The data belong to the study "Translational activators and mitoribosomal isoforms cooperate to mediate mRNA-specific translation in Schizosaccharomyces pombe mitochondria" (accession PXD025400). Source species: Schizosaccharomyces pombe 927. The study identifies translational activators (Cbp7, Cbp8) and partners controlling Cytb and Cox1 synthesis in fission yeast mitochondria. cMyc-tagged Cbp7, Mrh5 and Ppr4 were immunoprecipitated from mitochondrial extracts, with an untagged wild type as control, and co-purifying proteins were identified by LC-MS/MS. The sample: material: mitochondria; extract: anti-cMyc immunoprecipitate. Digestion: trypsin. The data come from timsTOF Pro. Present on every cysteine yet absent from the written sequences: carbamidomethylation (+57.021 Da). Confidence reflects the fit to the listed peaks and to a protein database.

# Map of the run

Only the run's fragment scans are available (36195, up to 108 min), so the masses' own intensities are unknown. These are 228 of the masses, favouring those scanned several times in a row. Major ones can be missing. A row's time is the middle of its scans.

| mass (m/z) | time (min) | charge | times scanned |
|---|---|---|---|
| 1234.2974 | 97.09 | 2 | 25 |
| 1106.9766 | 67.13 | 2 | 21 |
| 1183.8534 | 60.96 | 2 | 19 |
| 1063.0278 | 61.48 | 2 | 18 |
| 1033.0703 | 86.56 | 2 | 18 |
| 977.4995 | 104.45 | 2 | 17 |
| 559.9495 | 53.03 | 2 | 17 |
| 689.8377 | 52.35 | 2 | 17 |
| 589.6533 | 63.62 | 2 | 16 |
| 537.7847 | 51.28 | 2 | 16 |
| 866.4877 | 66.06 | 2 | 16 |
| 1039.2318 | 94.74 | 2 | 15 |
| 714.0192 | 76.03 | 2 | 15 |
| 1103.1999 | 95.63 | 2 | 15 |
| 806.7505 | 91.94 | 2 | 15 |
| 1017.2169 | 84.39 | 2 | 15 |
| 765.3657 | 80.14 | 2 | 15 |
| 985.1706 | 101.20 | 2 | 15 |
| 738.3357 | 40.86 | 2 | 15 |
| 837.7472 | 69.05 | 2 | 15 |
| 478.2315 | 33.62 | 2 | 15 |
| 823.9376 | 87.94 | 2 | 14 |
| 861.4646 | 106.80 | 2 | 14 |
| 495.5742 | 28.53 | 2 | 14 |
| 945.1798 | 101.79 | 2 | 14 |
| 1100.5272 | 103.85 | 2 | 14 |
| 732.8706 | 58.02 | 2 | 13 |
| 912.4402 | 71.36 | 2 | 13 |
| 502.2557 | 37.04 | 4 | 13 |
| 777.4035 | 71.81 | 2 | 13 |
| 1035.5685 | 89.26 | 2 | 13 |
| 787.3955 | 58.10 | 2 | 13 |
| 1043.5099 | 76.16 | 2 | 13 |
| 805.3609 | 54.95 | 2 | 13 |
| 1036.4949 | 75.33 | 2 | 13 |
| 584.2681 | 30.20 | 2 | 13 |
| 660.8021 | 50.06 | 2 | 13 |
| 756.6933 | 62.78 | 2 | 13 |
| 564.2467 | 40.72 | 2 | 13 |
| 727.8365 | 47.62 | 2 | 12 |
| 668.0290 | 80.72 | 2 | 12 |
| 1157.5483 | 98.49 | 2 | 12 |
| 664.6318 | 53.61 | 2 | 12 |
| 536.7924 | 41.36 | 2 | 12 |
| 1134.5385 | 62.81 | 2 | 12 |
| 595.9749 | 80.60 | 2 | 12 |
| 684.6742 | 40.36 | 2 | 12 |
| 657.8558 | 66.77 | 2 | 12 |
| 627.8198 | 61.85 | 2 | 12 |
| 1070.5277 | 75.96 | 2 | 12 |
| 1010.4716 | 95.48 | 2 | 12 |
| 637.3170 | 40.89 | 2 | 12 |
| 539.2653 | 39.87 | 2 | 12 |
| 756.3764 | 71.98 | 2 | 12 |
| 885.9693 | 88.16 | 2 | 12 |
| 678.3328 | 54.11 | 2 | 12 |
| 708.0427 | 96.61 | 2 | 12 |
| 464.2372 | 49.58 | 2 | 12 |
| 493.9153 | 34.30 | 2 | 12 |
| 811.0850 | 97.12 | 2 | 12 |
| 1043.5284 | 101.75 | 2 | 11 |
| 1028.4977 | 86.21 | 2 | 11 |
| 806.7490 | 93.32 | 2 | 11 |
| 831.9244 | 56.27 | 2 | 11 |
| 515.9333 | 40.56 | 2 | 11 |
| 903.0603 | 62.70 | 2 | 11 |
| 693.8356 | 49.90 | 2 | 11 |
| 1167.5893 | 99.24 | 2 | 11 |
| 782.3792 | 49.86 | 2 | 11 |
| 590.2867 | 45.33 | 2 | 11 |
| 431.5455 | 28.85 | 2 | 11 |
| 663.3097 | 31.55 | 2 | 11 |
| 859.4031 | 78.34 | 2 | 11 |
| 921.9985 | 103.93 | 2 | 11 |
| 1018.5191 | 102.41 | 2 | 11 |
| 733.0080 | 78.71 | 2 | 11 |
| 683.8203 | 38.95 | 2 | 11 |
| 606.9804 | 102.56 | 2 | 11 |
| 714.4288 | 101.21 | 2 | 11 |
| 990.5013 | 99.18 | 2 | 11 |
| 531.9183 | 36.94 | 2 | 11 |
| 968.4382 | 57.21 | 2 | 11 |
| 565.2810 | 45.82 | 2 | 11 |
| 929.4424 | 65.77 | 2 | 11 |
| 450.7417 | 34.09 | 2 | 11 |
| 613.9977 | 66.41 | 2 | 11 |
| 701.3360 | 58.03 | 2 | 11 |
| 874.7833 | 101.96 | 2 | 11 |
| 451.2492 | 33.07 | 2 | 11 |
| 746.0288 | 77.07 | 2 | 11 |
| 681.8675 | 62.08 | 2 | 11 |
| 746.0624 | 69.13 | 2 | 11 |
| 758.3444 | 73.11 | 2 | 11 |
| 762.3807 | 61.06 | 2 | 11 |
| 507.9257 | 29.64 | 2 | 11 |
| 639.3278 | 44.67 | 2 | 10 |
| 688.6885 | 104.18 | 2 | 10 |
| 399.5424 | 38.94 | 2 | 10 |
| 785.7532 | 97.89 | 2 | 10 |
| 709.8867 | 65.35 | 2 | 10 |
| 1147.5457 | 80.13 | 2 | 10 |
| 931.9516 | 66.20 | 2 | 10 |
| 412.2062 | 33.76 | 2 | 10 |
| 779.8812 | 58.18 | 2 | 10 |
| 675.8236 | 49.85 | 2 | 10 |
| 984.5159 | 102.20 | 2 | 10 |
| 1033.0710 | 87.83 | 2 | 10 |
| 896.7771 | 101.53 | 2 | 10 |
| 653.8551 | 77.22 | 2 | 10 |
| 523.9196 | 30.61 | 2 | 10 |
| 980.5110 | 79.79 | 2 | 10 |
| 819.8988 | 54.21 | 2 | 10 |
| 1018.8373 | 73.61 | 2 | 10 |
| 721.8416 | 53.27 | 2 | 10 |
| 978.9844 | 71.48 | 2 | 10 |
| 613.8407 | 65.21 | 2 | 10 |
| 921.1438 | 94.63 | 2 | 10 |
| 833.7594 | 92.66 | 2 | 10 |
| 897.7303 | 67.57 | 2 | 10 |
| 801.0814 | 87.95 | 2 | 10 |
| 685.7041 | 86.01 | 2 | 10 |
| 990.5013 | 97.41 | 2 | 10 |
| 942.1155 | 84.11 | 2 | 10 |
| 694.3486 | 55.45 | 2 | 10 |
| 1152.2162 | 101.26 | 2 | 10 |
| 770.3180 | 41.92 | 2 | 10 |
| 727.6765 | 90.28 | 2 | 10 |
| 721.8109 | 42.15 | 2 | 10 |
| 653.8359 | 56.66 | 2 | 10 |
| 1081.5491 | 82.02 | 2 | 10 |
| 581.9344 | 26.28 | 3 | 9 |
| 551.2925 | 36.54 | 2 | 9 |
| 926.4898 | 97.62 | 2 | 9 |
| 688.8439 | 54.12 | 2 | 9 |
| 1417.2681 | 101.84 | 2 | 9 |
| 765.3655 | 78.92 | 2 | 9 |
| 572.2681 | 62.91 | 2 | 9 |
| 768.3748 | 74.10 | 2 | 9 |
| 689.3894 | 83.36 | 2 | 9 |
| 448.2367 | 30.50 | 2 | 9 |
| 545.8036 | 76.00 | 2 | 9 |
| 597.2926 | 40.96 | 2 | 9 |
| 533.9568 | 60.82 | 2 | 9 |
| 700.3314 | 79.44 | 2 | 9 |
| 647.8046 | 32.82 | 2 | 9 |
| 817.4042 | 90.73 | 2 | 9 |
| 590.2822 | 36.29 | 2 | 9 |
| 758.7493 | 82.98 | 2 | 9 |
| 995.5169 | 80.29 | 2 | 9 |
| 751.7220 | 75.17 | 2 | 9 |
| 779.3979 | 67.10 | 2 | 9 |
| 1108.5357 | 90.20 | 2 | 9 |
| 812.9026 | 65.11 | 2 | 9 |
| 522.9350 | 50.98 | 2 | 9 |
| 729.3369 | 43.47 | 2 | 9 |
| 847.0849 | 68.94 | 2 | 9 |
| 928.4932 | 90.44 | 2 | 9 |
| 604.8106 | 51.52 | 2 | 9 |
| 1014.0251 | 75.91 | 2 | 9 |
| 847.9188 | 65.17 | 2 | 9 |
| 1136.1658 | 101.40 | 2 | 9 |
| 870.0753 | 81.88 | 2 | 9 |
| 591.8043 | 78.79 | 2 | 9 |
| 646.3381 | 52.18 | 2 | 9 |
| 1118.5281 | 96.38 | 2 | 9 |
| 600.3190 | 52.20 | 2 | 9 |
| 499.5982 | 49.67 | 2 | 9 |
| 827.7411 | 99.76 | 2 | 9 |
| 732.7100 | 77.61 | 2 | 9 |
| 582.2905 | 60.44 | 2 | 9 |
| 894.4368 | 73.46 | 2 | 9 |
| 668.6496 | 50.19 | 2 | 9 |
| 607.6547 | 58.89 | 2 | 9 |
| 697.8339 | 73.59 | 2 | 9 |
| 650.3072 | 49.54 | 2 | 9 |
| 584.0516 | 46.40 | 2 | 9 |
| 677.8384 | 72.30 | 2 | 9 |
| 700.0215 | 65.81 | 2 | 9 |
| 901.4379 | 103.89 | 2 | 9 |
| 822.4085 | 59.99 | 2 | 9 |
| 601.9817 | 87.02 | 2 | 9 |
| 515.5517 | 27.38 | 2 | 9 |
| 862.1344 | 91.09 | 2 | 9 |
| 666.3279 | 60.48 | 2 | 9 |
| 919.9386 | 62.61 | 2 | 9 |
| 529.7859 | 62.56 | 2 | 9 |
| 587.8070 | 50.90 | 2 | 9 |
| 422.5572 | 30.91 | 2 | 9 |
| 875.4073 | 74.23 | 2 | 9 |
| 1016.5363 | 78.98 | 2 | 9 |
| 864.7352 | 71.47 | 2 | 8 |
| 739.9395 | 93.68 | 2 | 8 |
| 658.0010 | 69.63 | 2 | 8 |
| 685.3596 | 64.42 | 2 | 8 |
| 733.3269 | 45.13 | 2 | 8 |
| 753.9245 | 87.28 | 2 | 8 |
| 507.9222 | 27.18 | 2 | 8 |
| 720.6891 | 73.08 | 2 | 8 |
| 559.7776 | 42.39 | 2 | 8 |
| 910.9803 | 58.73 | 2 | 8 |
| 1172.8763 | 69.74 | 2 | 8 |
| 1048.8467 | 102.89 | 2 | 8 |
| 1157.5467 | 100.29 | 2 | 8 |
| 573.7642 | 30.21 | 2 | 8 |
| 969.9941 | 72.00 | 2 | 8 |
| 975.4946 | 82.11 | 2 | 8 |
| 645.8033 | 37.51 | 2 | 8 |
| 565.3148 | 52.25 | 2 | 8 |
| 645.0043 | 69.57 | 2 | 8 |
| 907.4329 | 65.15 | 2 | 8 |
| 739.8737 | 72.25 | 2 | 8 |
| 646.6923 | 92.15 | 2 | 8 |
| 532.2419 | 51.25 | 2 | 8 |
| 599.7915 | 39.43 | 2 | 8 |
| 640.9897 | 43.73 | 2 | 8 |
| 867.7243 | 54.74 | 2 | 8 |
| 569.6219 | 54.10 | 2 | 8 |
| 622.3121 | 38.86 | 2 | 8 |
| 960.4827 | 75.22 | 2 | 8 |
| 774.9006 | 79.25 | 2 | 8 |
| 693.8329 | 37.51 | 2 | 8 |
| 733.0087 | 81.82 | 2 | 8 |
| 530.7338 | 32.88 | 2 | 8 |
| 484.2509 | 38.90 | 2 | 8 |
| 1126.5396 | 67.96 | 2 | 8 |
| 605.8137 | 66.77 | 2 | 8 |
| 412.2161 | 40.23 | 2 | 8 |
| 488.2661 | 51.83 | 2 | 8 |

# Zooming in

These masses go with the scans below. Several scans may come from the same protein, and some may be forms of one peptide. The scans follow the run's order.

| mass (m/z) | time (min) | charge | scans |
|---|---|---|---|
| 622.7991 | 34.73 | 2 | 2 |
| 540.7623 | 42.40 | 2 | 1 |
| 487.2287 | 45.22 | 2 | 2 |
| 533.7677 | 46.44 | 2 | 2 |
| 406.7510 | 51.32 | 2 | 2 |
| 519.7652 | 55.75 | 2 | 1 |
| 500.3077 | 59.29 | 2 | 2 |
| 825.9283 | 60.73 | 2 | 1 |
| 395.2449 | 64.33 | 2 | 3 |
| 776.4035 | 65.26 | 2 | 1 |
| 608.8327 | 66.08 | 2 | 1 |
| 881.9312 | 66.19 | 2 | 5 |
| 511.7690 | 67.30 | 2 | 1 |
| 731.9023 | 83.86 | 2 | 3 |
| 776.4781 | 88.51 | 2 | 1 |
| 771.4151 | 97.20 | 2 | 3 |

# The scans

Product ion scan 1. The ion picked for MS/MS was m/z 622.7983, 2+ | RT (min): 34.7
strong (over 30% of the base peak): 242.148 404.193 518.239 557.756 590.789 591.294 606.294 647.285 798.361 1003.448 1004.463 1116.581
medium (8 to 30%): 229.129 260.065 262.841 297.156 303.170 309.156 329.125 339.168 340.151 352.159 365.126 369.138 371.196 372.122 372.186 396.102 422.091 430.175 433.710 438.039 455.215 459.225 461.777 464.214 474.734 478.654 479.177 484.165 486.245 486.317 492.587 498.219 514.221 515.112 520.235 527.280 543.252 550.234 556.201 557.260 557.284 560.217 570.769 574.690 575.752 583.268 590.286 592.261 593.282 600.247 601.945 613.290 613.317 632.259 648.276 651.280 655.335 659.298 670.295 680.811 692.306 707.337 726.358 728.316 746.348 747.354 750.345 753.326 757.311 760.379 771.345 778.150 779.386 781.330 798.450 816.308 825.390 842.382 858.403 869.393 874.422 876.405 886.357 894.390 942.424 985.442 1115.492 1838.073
Peak annotations: y3 at 404.19, y4 at 518.24, y5 at 647.29, y6 at 746.35, y7 at 874.42, y8 at 1003.45, b2 at 242.15, b3 at 371.20, y8-18 at 985.44, y9-18^2 at 557.26, y9-17^2 at 557.76
Proposed sequence: IQEQVENPCK (confidence 0.99)
Protein: PX domain-containing protein C1450.12 (SPCC1450.12, Q9Y7N9)

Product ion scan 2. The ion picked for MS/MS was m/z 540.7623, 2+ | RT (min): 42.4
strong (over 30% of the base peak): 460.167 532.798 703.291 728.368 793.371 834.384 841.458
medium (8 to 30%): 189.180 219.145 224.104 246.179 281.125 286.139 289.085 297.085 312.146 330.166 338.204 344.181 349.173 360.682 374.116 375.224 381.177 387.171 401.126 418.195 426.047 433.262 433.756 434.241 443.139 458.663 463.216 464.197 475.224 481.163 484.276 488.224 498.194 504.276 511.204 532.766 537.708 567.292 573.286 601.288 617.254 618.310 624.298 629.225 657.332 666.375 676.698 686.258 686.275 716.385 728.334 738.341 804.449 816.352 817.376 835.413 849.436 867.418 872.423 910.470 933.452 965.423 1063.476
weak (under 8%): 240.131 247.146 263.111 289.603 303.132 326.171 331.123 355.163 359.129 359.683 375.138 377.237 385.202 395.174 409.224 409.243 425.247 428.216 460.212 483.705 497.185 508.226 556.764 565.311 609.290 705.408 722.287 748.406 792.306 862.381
Peak annotations: y3 at 375.22, y4 at 504.28, y5 at 618.31, y8 at 933.45, b2 at 247.15, b4 at 463.22, b7 at 834.38, b8^2 at 475.22, y5-17 at 601.29, b7-17 at 817.38, a2 at 219.15
Proposed sequence: FVSENEKDI (confidence 0.90)
Protein: PX domain-containing protein C1450.12 (SPCC1450.12, Q9Y7N9)

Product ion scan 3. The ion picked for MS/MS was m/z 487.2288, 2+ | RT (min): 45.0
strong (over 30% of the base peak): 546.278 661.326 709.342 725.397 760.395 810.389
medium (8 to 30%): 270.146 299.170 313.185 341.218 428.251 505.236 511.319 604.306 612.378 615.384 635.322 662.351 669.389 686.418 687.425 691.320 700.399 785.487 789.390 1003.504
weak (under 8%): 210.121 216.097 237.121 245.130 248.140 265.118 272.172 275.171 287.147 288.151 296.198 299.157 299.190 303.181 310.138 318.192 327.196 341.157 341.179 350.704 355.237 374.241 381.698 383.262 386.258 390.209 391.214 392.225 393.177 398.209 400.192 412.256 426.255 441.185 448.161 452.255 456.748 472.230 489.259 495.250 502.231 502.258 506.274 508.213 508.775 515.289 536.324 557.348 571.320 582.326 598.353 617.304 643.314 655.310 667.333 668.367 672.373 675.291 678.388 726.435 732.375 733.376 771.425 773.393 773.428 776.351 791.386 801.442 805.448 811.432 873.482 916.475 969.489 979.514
Peak annotations: y2 at 303.18, y3 at 489.26, y4 at 546.28, y5 at 709.34, y6 at 810.39, b2 at 265.12, y3-17 at 472.23, a2 at 237.12
Proposed sequence: YTYGWQR (confidence 0.99)
Protein: Zinc homeostasis factor 1 (zhf1, O13918)
Another precursor seems to contribute: STVAQLVQK (2+, m/z 487.29): y2 at 275.17, y3 at 374.24, y5 at 615.38, y6 at 686.42, y7 at 785.49

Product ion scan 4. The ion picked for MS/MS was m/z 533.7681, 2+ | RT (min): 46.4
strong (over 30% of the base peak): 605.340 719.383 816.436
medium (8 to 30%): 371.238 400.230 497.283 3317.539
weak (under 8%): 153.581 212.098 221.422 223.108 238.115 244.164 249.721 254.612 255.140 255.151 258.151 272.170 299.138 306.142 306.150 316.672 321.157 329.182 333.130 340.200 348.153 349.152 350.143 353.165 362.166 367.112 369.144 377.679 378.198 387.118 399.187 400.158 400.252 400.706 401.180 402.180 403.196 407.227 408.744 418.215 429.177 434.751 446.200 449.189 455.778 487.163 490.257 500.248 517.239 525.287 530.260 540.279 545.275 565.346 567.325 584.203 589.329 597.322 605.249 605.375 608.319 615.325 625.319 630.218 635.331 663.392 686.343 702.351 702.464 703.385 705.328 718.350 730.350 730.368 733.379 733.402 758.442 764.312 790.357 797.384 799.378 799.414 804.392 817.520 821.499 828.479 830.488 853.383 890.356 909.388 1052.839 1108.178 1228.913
Peak annotations: y2 at 272.17, y3 at 371.24, y5 at 605.34, y6 at 719.38, y7 at 816.44, y8^2 at 490.26, b3 at 348.15, y6-17 at 702.35, y7-17 at 799.41, a2 at 223.11, int NAY at 349.15, int YPNA at 446.20, int PNAYV at 545.28
Proposed sequence: SYPNAYVPR (confidence 0.99)
Protein: PX domain-containing protein C1450.12 (SPCC1450.12, Q9Y7N9)

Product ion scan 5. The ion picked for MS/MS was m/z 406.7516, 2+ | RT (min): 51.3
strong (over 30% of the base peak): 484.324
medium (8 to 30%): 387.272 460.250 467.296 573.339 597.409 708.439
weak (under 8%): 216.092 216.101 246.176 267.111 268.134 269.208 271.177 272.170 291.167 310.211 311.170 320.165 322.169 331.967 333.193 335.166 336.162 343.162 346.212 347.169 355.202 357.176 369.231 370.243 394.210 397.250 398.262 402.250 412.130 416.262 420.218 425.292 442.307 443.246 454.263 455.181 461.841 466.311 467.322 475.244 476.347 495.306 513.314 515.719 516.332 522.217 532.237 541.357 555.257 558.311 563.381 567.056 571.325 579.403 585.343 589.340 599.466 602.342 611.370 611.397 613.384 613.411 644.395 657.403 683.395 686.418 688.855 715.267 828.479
Peak annotations: y3 at 387.27, y4 at 484.32, y5 at 597.41, b2 at 216.10, y2-17 at 271.18, y3-17 at 370.24, y4-18 at 466.31, y4-17 at 467.30, y6-17 at 708.44, b3-18 at 311.17, int IPV at 310.21
Proposed sequence: SQIPVLR (confidence 0.85); alternatively none of these (confidence 0.15)
Protein: PX domain-containing protein C1450.12 (SPCC1450.12, Q9Y7N9)

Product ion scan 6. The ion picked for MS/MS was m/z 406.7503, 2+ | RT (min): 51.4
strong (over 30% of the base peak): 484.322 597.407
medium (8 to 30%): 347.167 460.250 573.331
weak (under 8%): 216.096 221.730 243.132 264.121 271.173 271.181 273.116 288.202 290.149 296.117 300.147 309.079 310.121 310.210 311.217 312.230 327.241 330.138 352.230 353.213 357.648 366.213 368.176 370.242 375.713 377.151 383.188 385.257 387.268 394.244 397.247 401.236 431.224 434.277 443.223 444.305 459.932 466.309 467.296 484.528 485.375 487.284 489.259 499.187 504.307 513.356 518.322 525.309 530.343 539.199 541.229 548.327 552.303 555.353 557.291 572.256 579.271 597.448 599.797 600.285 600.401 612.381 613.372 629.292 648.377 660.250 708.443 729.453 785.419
Same precursor as scan 5 and at about the same time. The peaks in common include that scan's b2, y3, y4 and y5.
Peak annotations: y2 at 288.20, y3 at 387.27, y4 at 484.32, y5 at 597.41, b2 at 216.10, b5 at 525.31, y2-17 at 271.17, y3-17 at 370.24, y4-18 at 466.31, y4-17 at 467.30, y6-17 at 708.44, int IPV at 310.21
Proposed sequence: SQIPVLR (confidence 0.95)
Protein: PX domain-containing protein C1450.12 (SPCC1450.12, Q9Y7N9)

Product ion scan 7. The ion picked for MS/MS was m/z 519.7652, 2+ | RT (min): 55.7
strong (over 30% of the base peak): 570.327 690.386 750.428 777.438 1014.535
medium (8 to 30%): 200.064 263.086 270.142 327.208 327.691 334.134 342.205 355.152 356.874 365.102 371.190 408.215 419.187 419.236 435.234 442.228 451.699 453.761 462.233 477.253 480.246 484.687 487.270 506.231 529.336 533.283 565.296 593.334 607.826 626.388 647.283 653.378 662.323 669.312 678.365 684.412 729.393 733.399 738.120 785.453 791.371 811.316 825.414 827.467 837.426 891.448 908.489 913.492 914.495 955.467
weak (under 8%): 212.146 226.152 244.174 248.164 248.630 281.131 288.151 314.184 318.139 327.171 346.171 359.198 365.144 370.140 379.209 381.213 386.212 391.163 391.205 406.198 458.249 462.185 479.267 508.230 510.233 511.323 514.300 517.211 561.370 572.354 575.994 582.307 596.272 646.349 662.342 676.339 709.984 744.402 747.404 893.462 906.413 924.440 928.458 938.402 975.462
Peak annotations: y4 at 480.25, y5 at 593.33, y6 at 690.39, y8 at 891.45, y4-18 at 462.23, y5-64 at 529.34, y6-64 at 626.39, y8-64 at 827.47
Proposed sequence: FSNPLSVM[+15.9949]K (confidence 0.90)
Protein: PX domain-containing protein C1450.12 (SPCC1450.12, Q9Y7N9)

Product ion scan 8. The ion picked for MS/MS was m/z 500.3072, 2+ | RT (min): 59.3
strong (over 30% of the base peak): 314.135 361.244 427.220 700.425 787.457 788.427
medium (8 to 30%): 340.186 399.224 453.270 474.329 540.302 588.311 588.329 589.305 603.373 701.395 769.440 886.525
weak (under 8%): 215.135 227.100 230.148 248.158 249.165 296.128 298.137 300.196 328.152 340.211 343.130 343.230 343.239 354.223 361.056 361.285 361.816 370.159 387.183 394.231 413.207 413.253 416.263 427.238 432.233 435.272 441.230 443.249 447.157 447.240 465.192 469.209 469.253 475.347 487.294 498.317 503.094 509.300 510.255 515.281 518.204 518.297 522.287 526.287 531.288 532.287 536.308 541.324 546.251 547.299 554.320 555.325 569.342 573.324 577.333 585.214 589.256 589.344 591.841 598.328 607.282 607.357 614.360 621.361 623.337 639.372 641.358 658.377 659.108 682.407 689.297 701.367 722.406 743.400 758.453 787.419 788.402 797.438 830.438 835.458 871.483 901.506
Peak annotations: y2 at 248.16, y3 at 361.24, y4 at 474.33, y5 at 603.37, y6 at 700.43, y7 at 787.46, y7^2 at 394.23, y8 at 886.53, b3 at 300.20, b5 at 526.29, b6 at 639.37, y2-18 at 230.15, y6-18 at 682.41, y7-18 at 769.44, b6-18 at 621.36, int SPE at 314.14, int PEI at 340.19, int VSPE at 413.21, int SPEI at 427.22, int PEIL at 453.27, int PEILT at 554.32
Proposed sequence: IVSPEILTK (confidence 0.99)
Protein: PX domain-containing protein C1450.12 (SPCC1450.12, Q9Y7N9)
Another precursor seems to contribute: VLSIGDGIAR (2+, m/z 500.79): y4 at 416.26, y5 at 531.29, y6 at 588.31, y7 at 701.40, y8 at 788.43, y9 at 901.51

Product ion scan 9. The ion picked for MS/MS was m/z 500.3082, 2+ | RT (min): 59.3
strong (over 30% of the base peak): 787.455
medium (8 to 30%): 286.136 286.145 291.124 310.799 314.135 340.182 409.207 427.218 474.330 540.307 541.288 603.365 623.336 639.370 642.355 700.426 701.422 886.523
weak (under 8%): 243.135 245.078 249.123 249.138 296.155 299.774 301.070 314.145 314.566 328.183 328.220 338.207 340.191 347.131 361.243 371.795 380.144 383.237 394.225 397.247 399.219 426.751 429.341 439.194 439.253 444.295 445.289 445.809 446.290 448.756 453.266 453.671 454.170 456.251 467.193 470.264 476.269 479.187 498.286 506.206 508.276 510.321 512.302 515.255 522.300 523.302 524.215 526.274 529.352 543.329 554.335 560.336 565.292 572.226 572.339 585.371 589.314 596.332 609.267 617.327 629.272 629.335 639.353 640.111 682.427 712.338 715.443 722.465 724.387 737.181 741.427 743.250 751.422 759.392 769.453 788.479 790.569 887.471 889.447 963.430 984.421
The same precursor as scan 8 and at about the same time. Recurring here: that scan's b6, y3, y4, y5, y6, y7, y7^2 and y8.
Peak annotations: y3 at 361.24, y4 at 474.33, y5 at 603.37, y6 at 700.43, y7 at 787.46, y7^2 at 394.23, y8 at 886.52, b4 at 397.25, b6 at 639.37, y5-18 at 585.37, y6-18 at 682.43, y7-18 at 769.45, b5-18 at 508.28, int SPE at 314.14, int ILT at 328.22, int SPEI at 427.22
Proposed sequence: IVSPEILTK (confidence 0.99)
Protein: PX domain-containing protein C1450.12 (SPCC1450.12, Q9Y7N9)

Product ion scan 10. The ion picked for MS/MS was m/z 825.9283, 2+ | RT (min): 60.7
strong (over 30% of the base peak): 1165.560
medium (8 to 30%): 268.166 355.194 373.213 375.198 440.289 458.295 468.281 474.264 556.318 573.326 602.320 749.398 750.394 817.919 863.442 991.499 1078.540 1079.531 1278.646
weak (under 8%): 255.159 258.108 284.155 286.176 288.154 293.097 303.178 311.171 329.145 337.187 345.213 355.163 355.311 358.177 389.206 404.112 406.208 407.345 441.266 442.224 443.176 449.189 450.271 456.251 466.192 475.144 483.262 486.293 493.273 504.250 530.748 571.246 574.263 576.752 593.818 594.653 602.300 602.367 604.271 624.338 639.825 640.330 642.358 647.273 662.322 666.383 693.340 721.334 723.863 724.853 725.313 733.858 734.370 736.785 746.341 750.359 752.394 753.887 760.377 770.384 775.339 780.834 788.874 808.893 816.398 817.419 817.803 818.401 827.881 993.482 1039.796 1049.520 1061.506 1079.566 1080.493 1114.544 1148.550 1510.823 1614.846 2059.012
Peak annotations: y3 at 375.20, y4 at 474.26, y5 at 602.32, y6 at 749.40, y7 at 863.44, y8 at 991.50, y9 at 1078.54, y10 at 1165.56, y11 at 1278.65, y11^2 at 639.83, y13^2 at 733.86, b3 at 286.18, b4 at 373.21, b5 at 486.29, b6 at 573.33, b10 at 1049.52, y3-17 at 358.18, y4-18 at 456.25, y9-17 at 1061.51, y10-17 at 1148.55, y13-18^2 at 724.85, y14-18^2 at 760.38, b3-18 at 268.17, b4-18 at 355.19, b5-18 at 468.28, b7-18 at 642.36, a4 at 345.21, a5 at 458.30, precursor-17^2 at 817.42, int SIS at 288.15, int TSIS at 389.21, y11^2 M+1 at 640.33
Proposed sequence: LATSISSQNFQVAER (confidence 0.99)
Protein: Serine/threonine-protein phosphatase 2A 56 kDa regulatory subunit delta 1 isoform (par1, Q10428)

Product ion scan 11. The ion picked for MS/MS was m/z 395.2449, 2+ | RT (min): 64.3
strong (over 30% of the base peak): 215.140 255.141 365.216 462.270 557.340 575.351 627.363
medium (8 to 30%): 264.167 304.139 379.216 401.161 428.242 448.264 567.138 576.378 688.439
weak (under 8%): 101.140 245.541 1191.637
Peak annotations: y3 at 365.22, y4 at 462.27, y5 at 575.35, y6 at 688.44, b2 at 215.14
Proposed sequence: TLLPAFK (confidence 0.98)
Protein: PX domain-containing protein C1450.12 (SPCC1450.12, Q9Y7N9)

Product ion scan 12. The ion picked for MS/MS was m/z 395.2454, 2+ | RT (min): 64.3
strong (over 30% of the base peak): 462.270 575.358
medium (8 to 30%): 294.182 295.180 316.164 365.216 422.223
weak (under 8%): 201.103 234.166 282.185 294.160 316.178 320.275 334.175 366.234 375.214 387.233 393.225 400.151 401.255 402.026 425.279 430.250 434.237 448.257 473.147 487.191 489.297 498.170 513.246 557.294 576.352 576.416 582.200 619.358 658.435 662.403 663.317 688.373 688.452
Same precursor as scan 11 and at about the same time. Shared peaks include that scan's y3, y4, y5 and y6.
Peak annotations: y2 at 294.18, y3 at 365.22, y4 at 462.27, y5 at 575.36, y6 at 688.45, b4 at 425.28
Proposed sequence: TLLPAFK (confidence 0.99)
Protein: PX domain-containing protein C1450.12 (SPCC1450.12, Q9Y7N9)

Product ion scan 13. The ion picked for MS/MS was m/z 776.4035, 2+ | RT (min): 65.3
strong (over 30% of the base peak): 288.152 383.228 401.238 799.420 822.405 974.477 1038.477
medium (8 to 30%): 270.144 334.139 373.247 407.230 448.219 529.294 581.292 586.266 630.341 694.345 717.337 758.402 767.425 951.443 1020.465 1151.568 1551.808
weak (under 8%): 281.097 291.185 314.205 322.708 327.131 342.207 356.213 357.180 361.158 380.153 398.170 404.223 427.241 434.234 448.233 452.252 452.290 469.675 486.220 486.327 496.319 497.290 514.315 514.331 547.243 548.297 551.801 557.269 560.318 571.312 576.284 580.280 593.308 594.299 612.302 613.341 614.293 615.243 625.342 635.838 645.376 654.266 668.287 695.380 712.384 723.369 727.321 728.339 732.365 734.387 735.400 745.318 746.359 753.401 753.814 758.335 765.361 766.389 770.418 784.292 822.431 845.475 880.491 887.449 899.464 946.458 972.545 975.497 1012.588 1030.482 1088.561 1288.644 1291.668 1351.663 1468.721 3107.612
Peak annotations: y3 at 407.23, y5 at 593.31, y6 at 694.35, y8 at 822.41, y9 at 951.44, y10 at 1038.48, y11 at 1151.57, y11^2 at 576.28, y13 at 1351.66, b3 at 288.15, b4 at 401.24, b5 at 514.33, y5-64 at 529.29, y8-64 at 758.40, y9-64 at 887.45, y10-64 at 974.48, y10-18 at 1020.47, b3-18 at 270.14, b4-18 at 383.23, b5-18 at 496.32, b7-18 at 712.38, a4 at 373.25, a5 at 486.33, int ISL at 314.21
Proposed sequence: SISLISEGATGEIM[+15.9949]K (confidence 0.99)
Protein: PX domain-containing protein C1450.12 (SPCC1450.12, Q9Y7N9)

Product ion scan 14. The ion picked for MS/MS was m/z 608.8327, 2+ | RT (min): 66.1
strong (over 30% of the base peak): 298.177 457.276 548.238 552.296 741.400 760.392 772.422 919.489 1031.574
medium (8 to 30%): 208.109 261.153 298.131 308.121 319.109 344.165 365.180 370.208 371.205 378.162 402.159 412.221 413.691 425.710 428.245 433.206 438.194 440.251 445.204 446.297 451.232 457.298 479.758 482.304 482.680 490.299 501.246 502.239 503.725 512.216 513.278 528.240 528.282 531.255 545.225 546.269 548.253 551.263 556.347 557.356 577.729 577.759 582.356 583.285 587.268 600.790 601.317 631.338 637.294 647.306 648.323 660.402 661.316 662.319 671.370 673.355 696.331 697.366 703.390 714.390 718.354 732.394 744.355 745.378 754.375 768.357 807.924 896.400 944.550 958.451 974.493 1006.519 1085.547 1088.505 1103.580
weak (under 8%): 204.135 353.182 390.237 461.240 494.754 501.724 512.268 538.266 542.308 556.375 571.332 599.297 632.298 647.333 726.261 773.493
Peak annotations: y2 at 261.15, y4 at 457.28, y5 at 556.35, y6 at 671.37, y7 at 772.42, y8 at 919.49, y9 at 1006.52, y10 at 1103.58, y10^2 at 552.30, b3 at 298.18, b6 at 661.32, b7 at 760.39, y4-17 at 440.25, y9-18^2 at 494.75, y10-18 at 1085.55, b5-18 at 528.28, a7 at 732.39, int PSFT at 433.21, int PSFTD at 548.24, int PSFTDV at 647.31
Proposed sequence: LPSFTDVPVNK (confidence 0.99)
Protein: Serine/threonine-protein phosphatase 2A 56 kDa regulatory subunit delta 1 isoform (par1, Q10428)

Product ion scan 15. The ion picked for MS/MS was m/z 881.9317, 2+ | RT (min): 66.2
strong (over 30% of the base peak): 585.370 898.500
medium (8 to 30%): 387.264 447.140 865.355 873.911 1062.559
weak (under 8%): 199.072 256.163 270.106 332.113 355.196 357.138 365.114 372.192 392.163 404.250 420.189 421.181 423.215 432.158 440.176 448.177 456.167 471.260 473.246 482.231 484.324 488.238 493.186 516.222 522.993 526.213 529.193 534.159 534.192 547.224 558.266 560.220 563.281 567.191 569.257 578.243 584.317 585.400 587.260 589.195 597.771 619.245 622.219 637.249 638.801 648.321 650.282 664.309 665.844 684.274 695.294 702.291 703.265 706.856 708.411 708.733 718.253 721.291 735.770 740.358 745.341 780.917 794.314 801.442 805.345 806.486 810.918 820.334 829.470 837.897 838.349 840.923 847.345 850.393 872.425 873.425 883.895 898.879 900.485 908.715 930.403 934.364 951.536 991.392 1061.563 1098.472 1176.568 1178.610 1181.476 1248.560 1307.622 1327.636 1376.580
Peak annotations: y3 at 387.26, y5 at 585.37, y7 at 801.44, y8 at 898.50, y9 at 1061.56, y10 at 1176.57, b3 at 256.16, b6 at 587.26, b7 at 702.29, b8 at 865.36, b13 at 1376.58, y13-18^2 at 745.34, y15-17^2 at 837.90, b6-18 at 569.26, b7-18 at 684.27, b8-18 at 847.35, precursor-17^2 at 873.43
Proposed sequence: AALDSEDYPTDPTVIR (confidence 0.90)
Protein: PX domain-containing protein C1450.12 (SPCC1450.12, Q9Y7N9)

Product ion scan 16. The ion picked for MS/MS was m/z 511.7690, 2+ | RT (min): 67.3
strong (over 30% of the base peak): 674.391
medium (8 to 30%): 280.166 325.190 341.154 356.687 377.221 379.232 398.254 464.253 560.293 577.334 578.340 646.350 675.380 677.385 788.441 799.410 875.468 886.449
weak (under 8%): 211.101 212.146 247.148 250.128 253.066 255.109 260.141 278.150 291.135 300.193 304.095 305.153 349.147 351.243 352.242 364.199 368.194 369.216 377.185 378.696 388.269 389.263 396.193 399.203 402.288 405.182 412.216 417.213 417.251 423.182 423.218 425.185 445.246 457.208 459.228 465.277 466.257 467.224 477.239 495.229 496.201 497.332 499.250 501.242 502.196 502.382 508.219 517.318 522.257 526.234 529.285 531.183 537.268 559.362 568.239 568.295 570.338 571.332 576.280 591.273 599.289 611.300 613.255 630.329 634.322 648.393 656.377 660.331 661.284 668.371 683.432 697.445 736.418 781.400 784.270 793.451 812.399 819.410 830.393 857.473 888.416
Compared with scan 7, the neutral mass is about 15.99 Da lighter. Moved by the same mass: scan 7's y4 to 464.25, y5 to 577.33, y6 to 674.39, y8 to 875.47.
Peak annotations: y2 at 278.15, y3 at 377.22, y4 at 464.25, y5 at 577.33, y6 at 674.39, y7 at 788.44, y8 at 875.47, b3 at 349.15, y2-18 at 260.14, y5-18^2 at 280.17, y6-18 at 656.38, int LSV at 300.19, int SNPL at 412.22
Proposed sequence: FSNPLSVMK (confidence 0.99)
Protein: PX domain-containing protein C1450.12 (SPCC1450.12, Q9Y7N9)

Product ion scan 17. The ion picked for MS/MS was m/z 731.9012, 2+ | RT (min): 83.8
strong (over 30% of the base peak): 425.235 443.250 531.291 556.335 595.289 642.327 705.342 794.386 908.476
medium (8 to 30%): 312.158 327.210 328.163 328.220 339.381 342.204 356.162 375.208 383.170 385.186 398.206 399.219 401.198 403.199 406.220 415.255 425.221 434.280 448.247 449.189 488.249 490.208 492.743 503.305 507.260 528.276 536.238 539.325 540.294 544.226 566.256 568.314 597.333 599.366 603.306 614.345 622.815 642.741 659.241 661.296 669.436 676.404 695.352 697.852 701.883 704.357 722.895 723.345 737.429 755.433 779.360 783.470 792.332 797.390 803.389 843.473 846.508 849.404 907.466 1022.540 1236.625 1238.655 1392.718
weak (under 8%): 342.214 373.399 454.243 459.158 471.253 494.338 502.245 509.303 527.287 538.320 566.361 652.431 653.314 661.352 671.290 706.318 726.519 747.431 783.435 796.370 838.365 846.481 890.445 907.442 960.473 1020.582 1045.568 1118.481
Peak annotations: y5 at 595.29, y6 at 723.35, y7 at 794.39, y8 at 907.47, y8^2 at 454.24, y11 at 1236.63, b3 at 342.20, b4 at 443.25, b5 at 556.34, y5-64 at 531.29, y6-17 at 706.32, y8-64 at 843.47, y8-17 at 890.45, b4-18 at 425.24, b5-18 at 538.32, a4 at 415.26, precursor-18^2 at 722.90, int TLL at 328.22
Proposed sequence: ILDTLLAQPFGM[+15.9949]K (confidence 0.99)
Protein: PX domain-containing protein C1450.12 (SPCC1450.12, Q9Y7N9)

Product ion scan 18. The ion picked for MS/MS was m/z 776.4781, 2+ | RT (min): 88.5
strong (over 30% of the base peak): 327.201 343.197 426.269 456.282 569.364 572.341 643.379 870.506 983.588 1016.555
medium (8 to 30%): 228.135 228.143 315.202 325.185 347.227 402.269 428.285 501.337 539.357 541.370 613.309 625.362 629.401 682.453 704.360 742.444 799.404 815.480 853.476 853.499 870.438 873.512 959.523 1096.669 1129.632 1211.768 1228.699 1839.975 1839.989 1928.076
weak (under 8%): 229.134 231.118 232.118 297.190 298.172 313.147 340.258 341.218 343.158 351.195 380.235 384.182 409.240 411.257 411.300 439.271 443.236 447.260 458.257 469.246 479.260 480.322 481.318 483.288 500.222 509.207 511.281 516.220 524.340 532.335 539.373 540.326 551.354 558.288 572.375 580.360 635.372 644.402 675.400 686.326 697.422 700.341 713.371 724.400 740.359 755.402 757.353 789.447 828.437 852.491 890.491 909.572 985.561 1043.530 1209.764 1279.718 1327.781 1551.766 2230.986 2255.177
Peak annotations: y3 at 347.23, y5 at 572.34, y6 at 643.38, y7 at 742.44, y8 at 870.51, y9 at 983.59, y10 at 1096.67, y11 at 1209.76, b4 at 343.20, b5 at 456.28, b6 at 569.36, b7 at 682.45, b9 at 909.57, y4-17 at 458.26, y6-18 at 625.36, y8-18 at 852.49, y8-17 at 853.48, y9-18^2 at 483.29, y10-17^2 at 540.33, b4-18 at 325.19, b6-18 at 551.35, a4 at 315.20, a5 at 428.29, a6 at 541.37, int QV at 228.14, int LIL at 340.26, int LQV at 341.22, int ALIL at 411.30
Proposed sequence: SAALILLQVAPQSIK (confidence 0.99)
Protein: Zinc homeostasis factor 1 (zhf1, O13918)

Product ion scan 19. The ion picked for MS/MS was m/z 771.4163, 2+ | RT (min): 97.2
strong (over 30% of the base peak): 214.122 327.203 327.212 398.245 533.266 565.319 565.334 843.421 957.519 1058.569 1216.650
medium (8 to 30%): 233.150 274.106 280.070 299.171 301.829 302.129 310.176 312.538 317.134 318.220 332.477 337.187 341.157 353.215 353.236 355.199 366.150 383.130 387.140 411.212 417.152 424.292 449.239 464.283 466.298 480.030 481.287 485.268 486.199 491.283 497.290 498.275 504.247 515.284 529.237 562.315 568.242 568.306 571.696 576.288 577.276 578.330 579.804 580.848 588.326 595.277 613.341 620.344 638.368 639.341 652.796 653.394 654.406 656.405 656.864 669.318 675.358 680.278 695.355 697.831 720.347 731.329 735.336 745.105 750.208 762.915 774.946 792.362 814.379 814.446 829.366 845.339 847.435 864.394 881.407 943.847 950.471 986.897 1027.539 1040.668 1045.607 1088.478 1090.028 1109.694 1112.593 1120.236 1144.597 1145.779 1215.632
Peak annotations: y4 at 464.28, y5 at 565.33, y7 at 843.42, y10 at 1144.60, y11 at 1215.63, b2 at 214.12, b3 at 327.20, b4 at 398.25, b5 at 485.27, b3-17 at 310.18, b6-18 at 568.31, precursor-17^2 at 762.92, int NLA at 299.17
Proposed sequence: VNLASTIYDTFIGK (confidence 0.99)
Protein: PX domain-containing protein C1450.12 (SPCC1450.12, Q9Y7N9)

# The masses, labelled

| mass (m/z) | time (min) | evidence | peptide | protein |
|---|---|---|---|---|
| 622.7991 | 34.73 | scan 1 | IQEQVENPCK | SPCC1450.12 |
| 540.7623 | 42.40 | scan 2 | FVSENEKDI | SPCC1450.12 |
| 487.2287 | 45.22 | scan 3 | YTYGWQR | zhf1 |
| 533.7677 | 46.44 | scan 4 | SYPNAYVPR | SPCC1450.12 |
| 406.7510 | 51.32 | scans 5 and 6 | SQIPVLR | SPCC1450.12 |
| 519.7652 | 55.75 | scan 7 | FSNPLSVM[+15.9949]K | SPCC1450.12 |
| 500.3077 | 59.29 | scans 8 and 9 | IVSPEILTK | SPCC1450.12 |
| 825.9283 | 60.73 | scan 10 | LATSISSQNFQVAER | par1 |
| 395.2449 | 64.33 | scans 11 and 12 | TLLPAFK | SPCC1450.12 |
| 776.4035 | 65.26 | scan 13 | SISLISEGATGEIM[+15.9949]K | SPCC1450.12 |
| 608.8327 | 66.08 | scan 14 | LPSFTDVPVNK | par1 |
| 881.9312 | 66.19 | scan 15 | AALDSEDYPTDPTVIR | SPCC1450.12 |
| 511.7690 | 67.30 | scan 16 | FSNPLSVMK | SPCC1450.12 |
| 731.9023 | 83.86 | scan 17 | ILDTLLAQPFGM[+15.9949]K | SPCC1450.12 |
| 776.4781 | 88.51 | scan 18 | SAALILLQVAPQSIK | zhf1 |
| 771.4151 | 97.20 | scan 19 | VNLASTIYDTFIGK | SPCC1450.12 |

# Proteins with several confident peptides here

- Scans 1, 2, 4, 5, 6, 7, 8, 9, 11, 12, 13, 15, 16, 17 and 19: 11 peptides of PX domain-containing protein C1450.12 (SPCC1450.12, Q9Y7N9). These scans cover residues 59-65, 223-231, 392-405, 433-441, 443-455, 484-502, 549-564, 588-602, 797-803 and 813-821 of its 821 residues.
- Scans 3 and 18: 2 peptides of Zinc homeostasis factor 1 (zhf1, O13918). These scans cover residues 69-75 and 287-301 of its 387 residues.
- Scans 10 and 14: 2 peptides of Serine/threonine-protein phosphatase 2A 56 kDa regulatory subunit delta 1 isoform (par1, Q10428). These scans cover residues 107-117 and 410-424 of its 548 residues.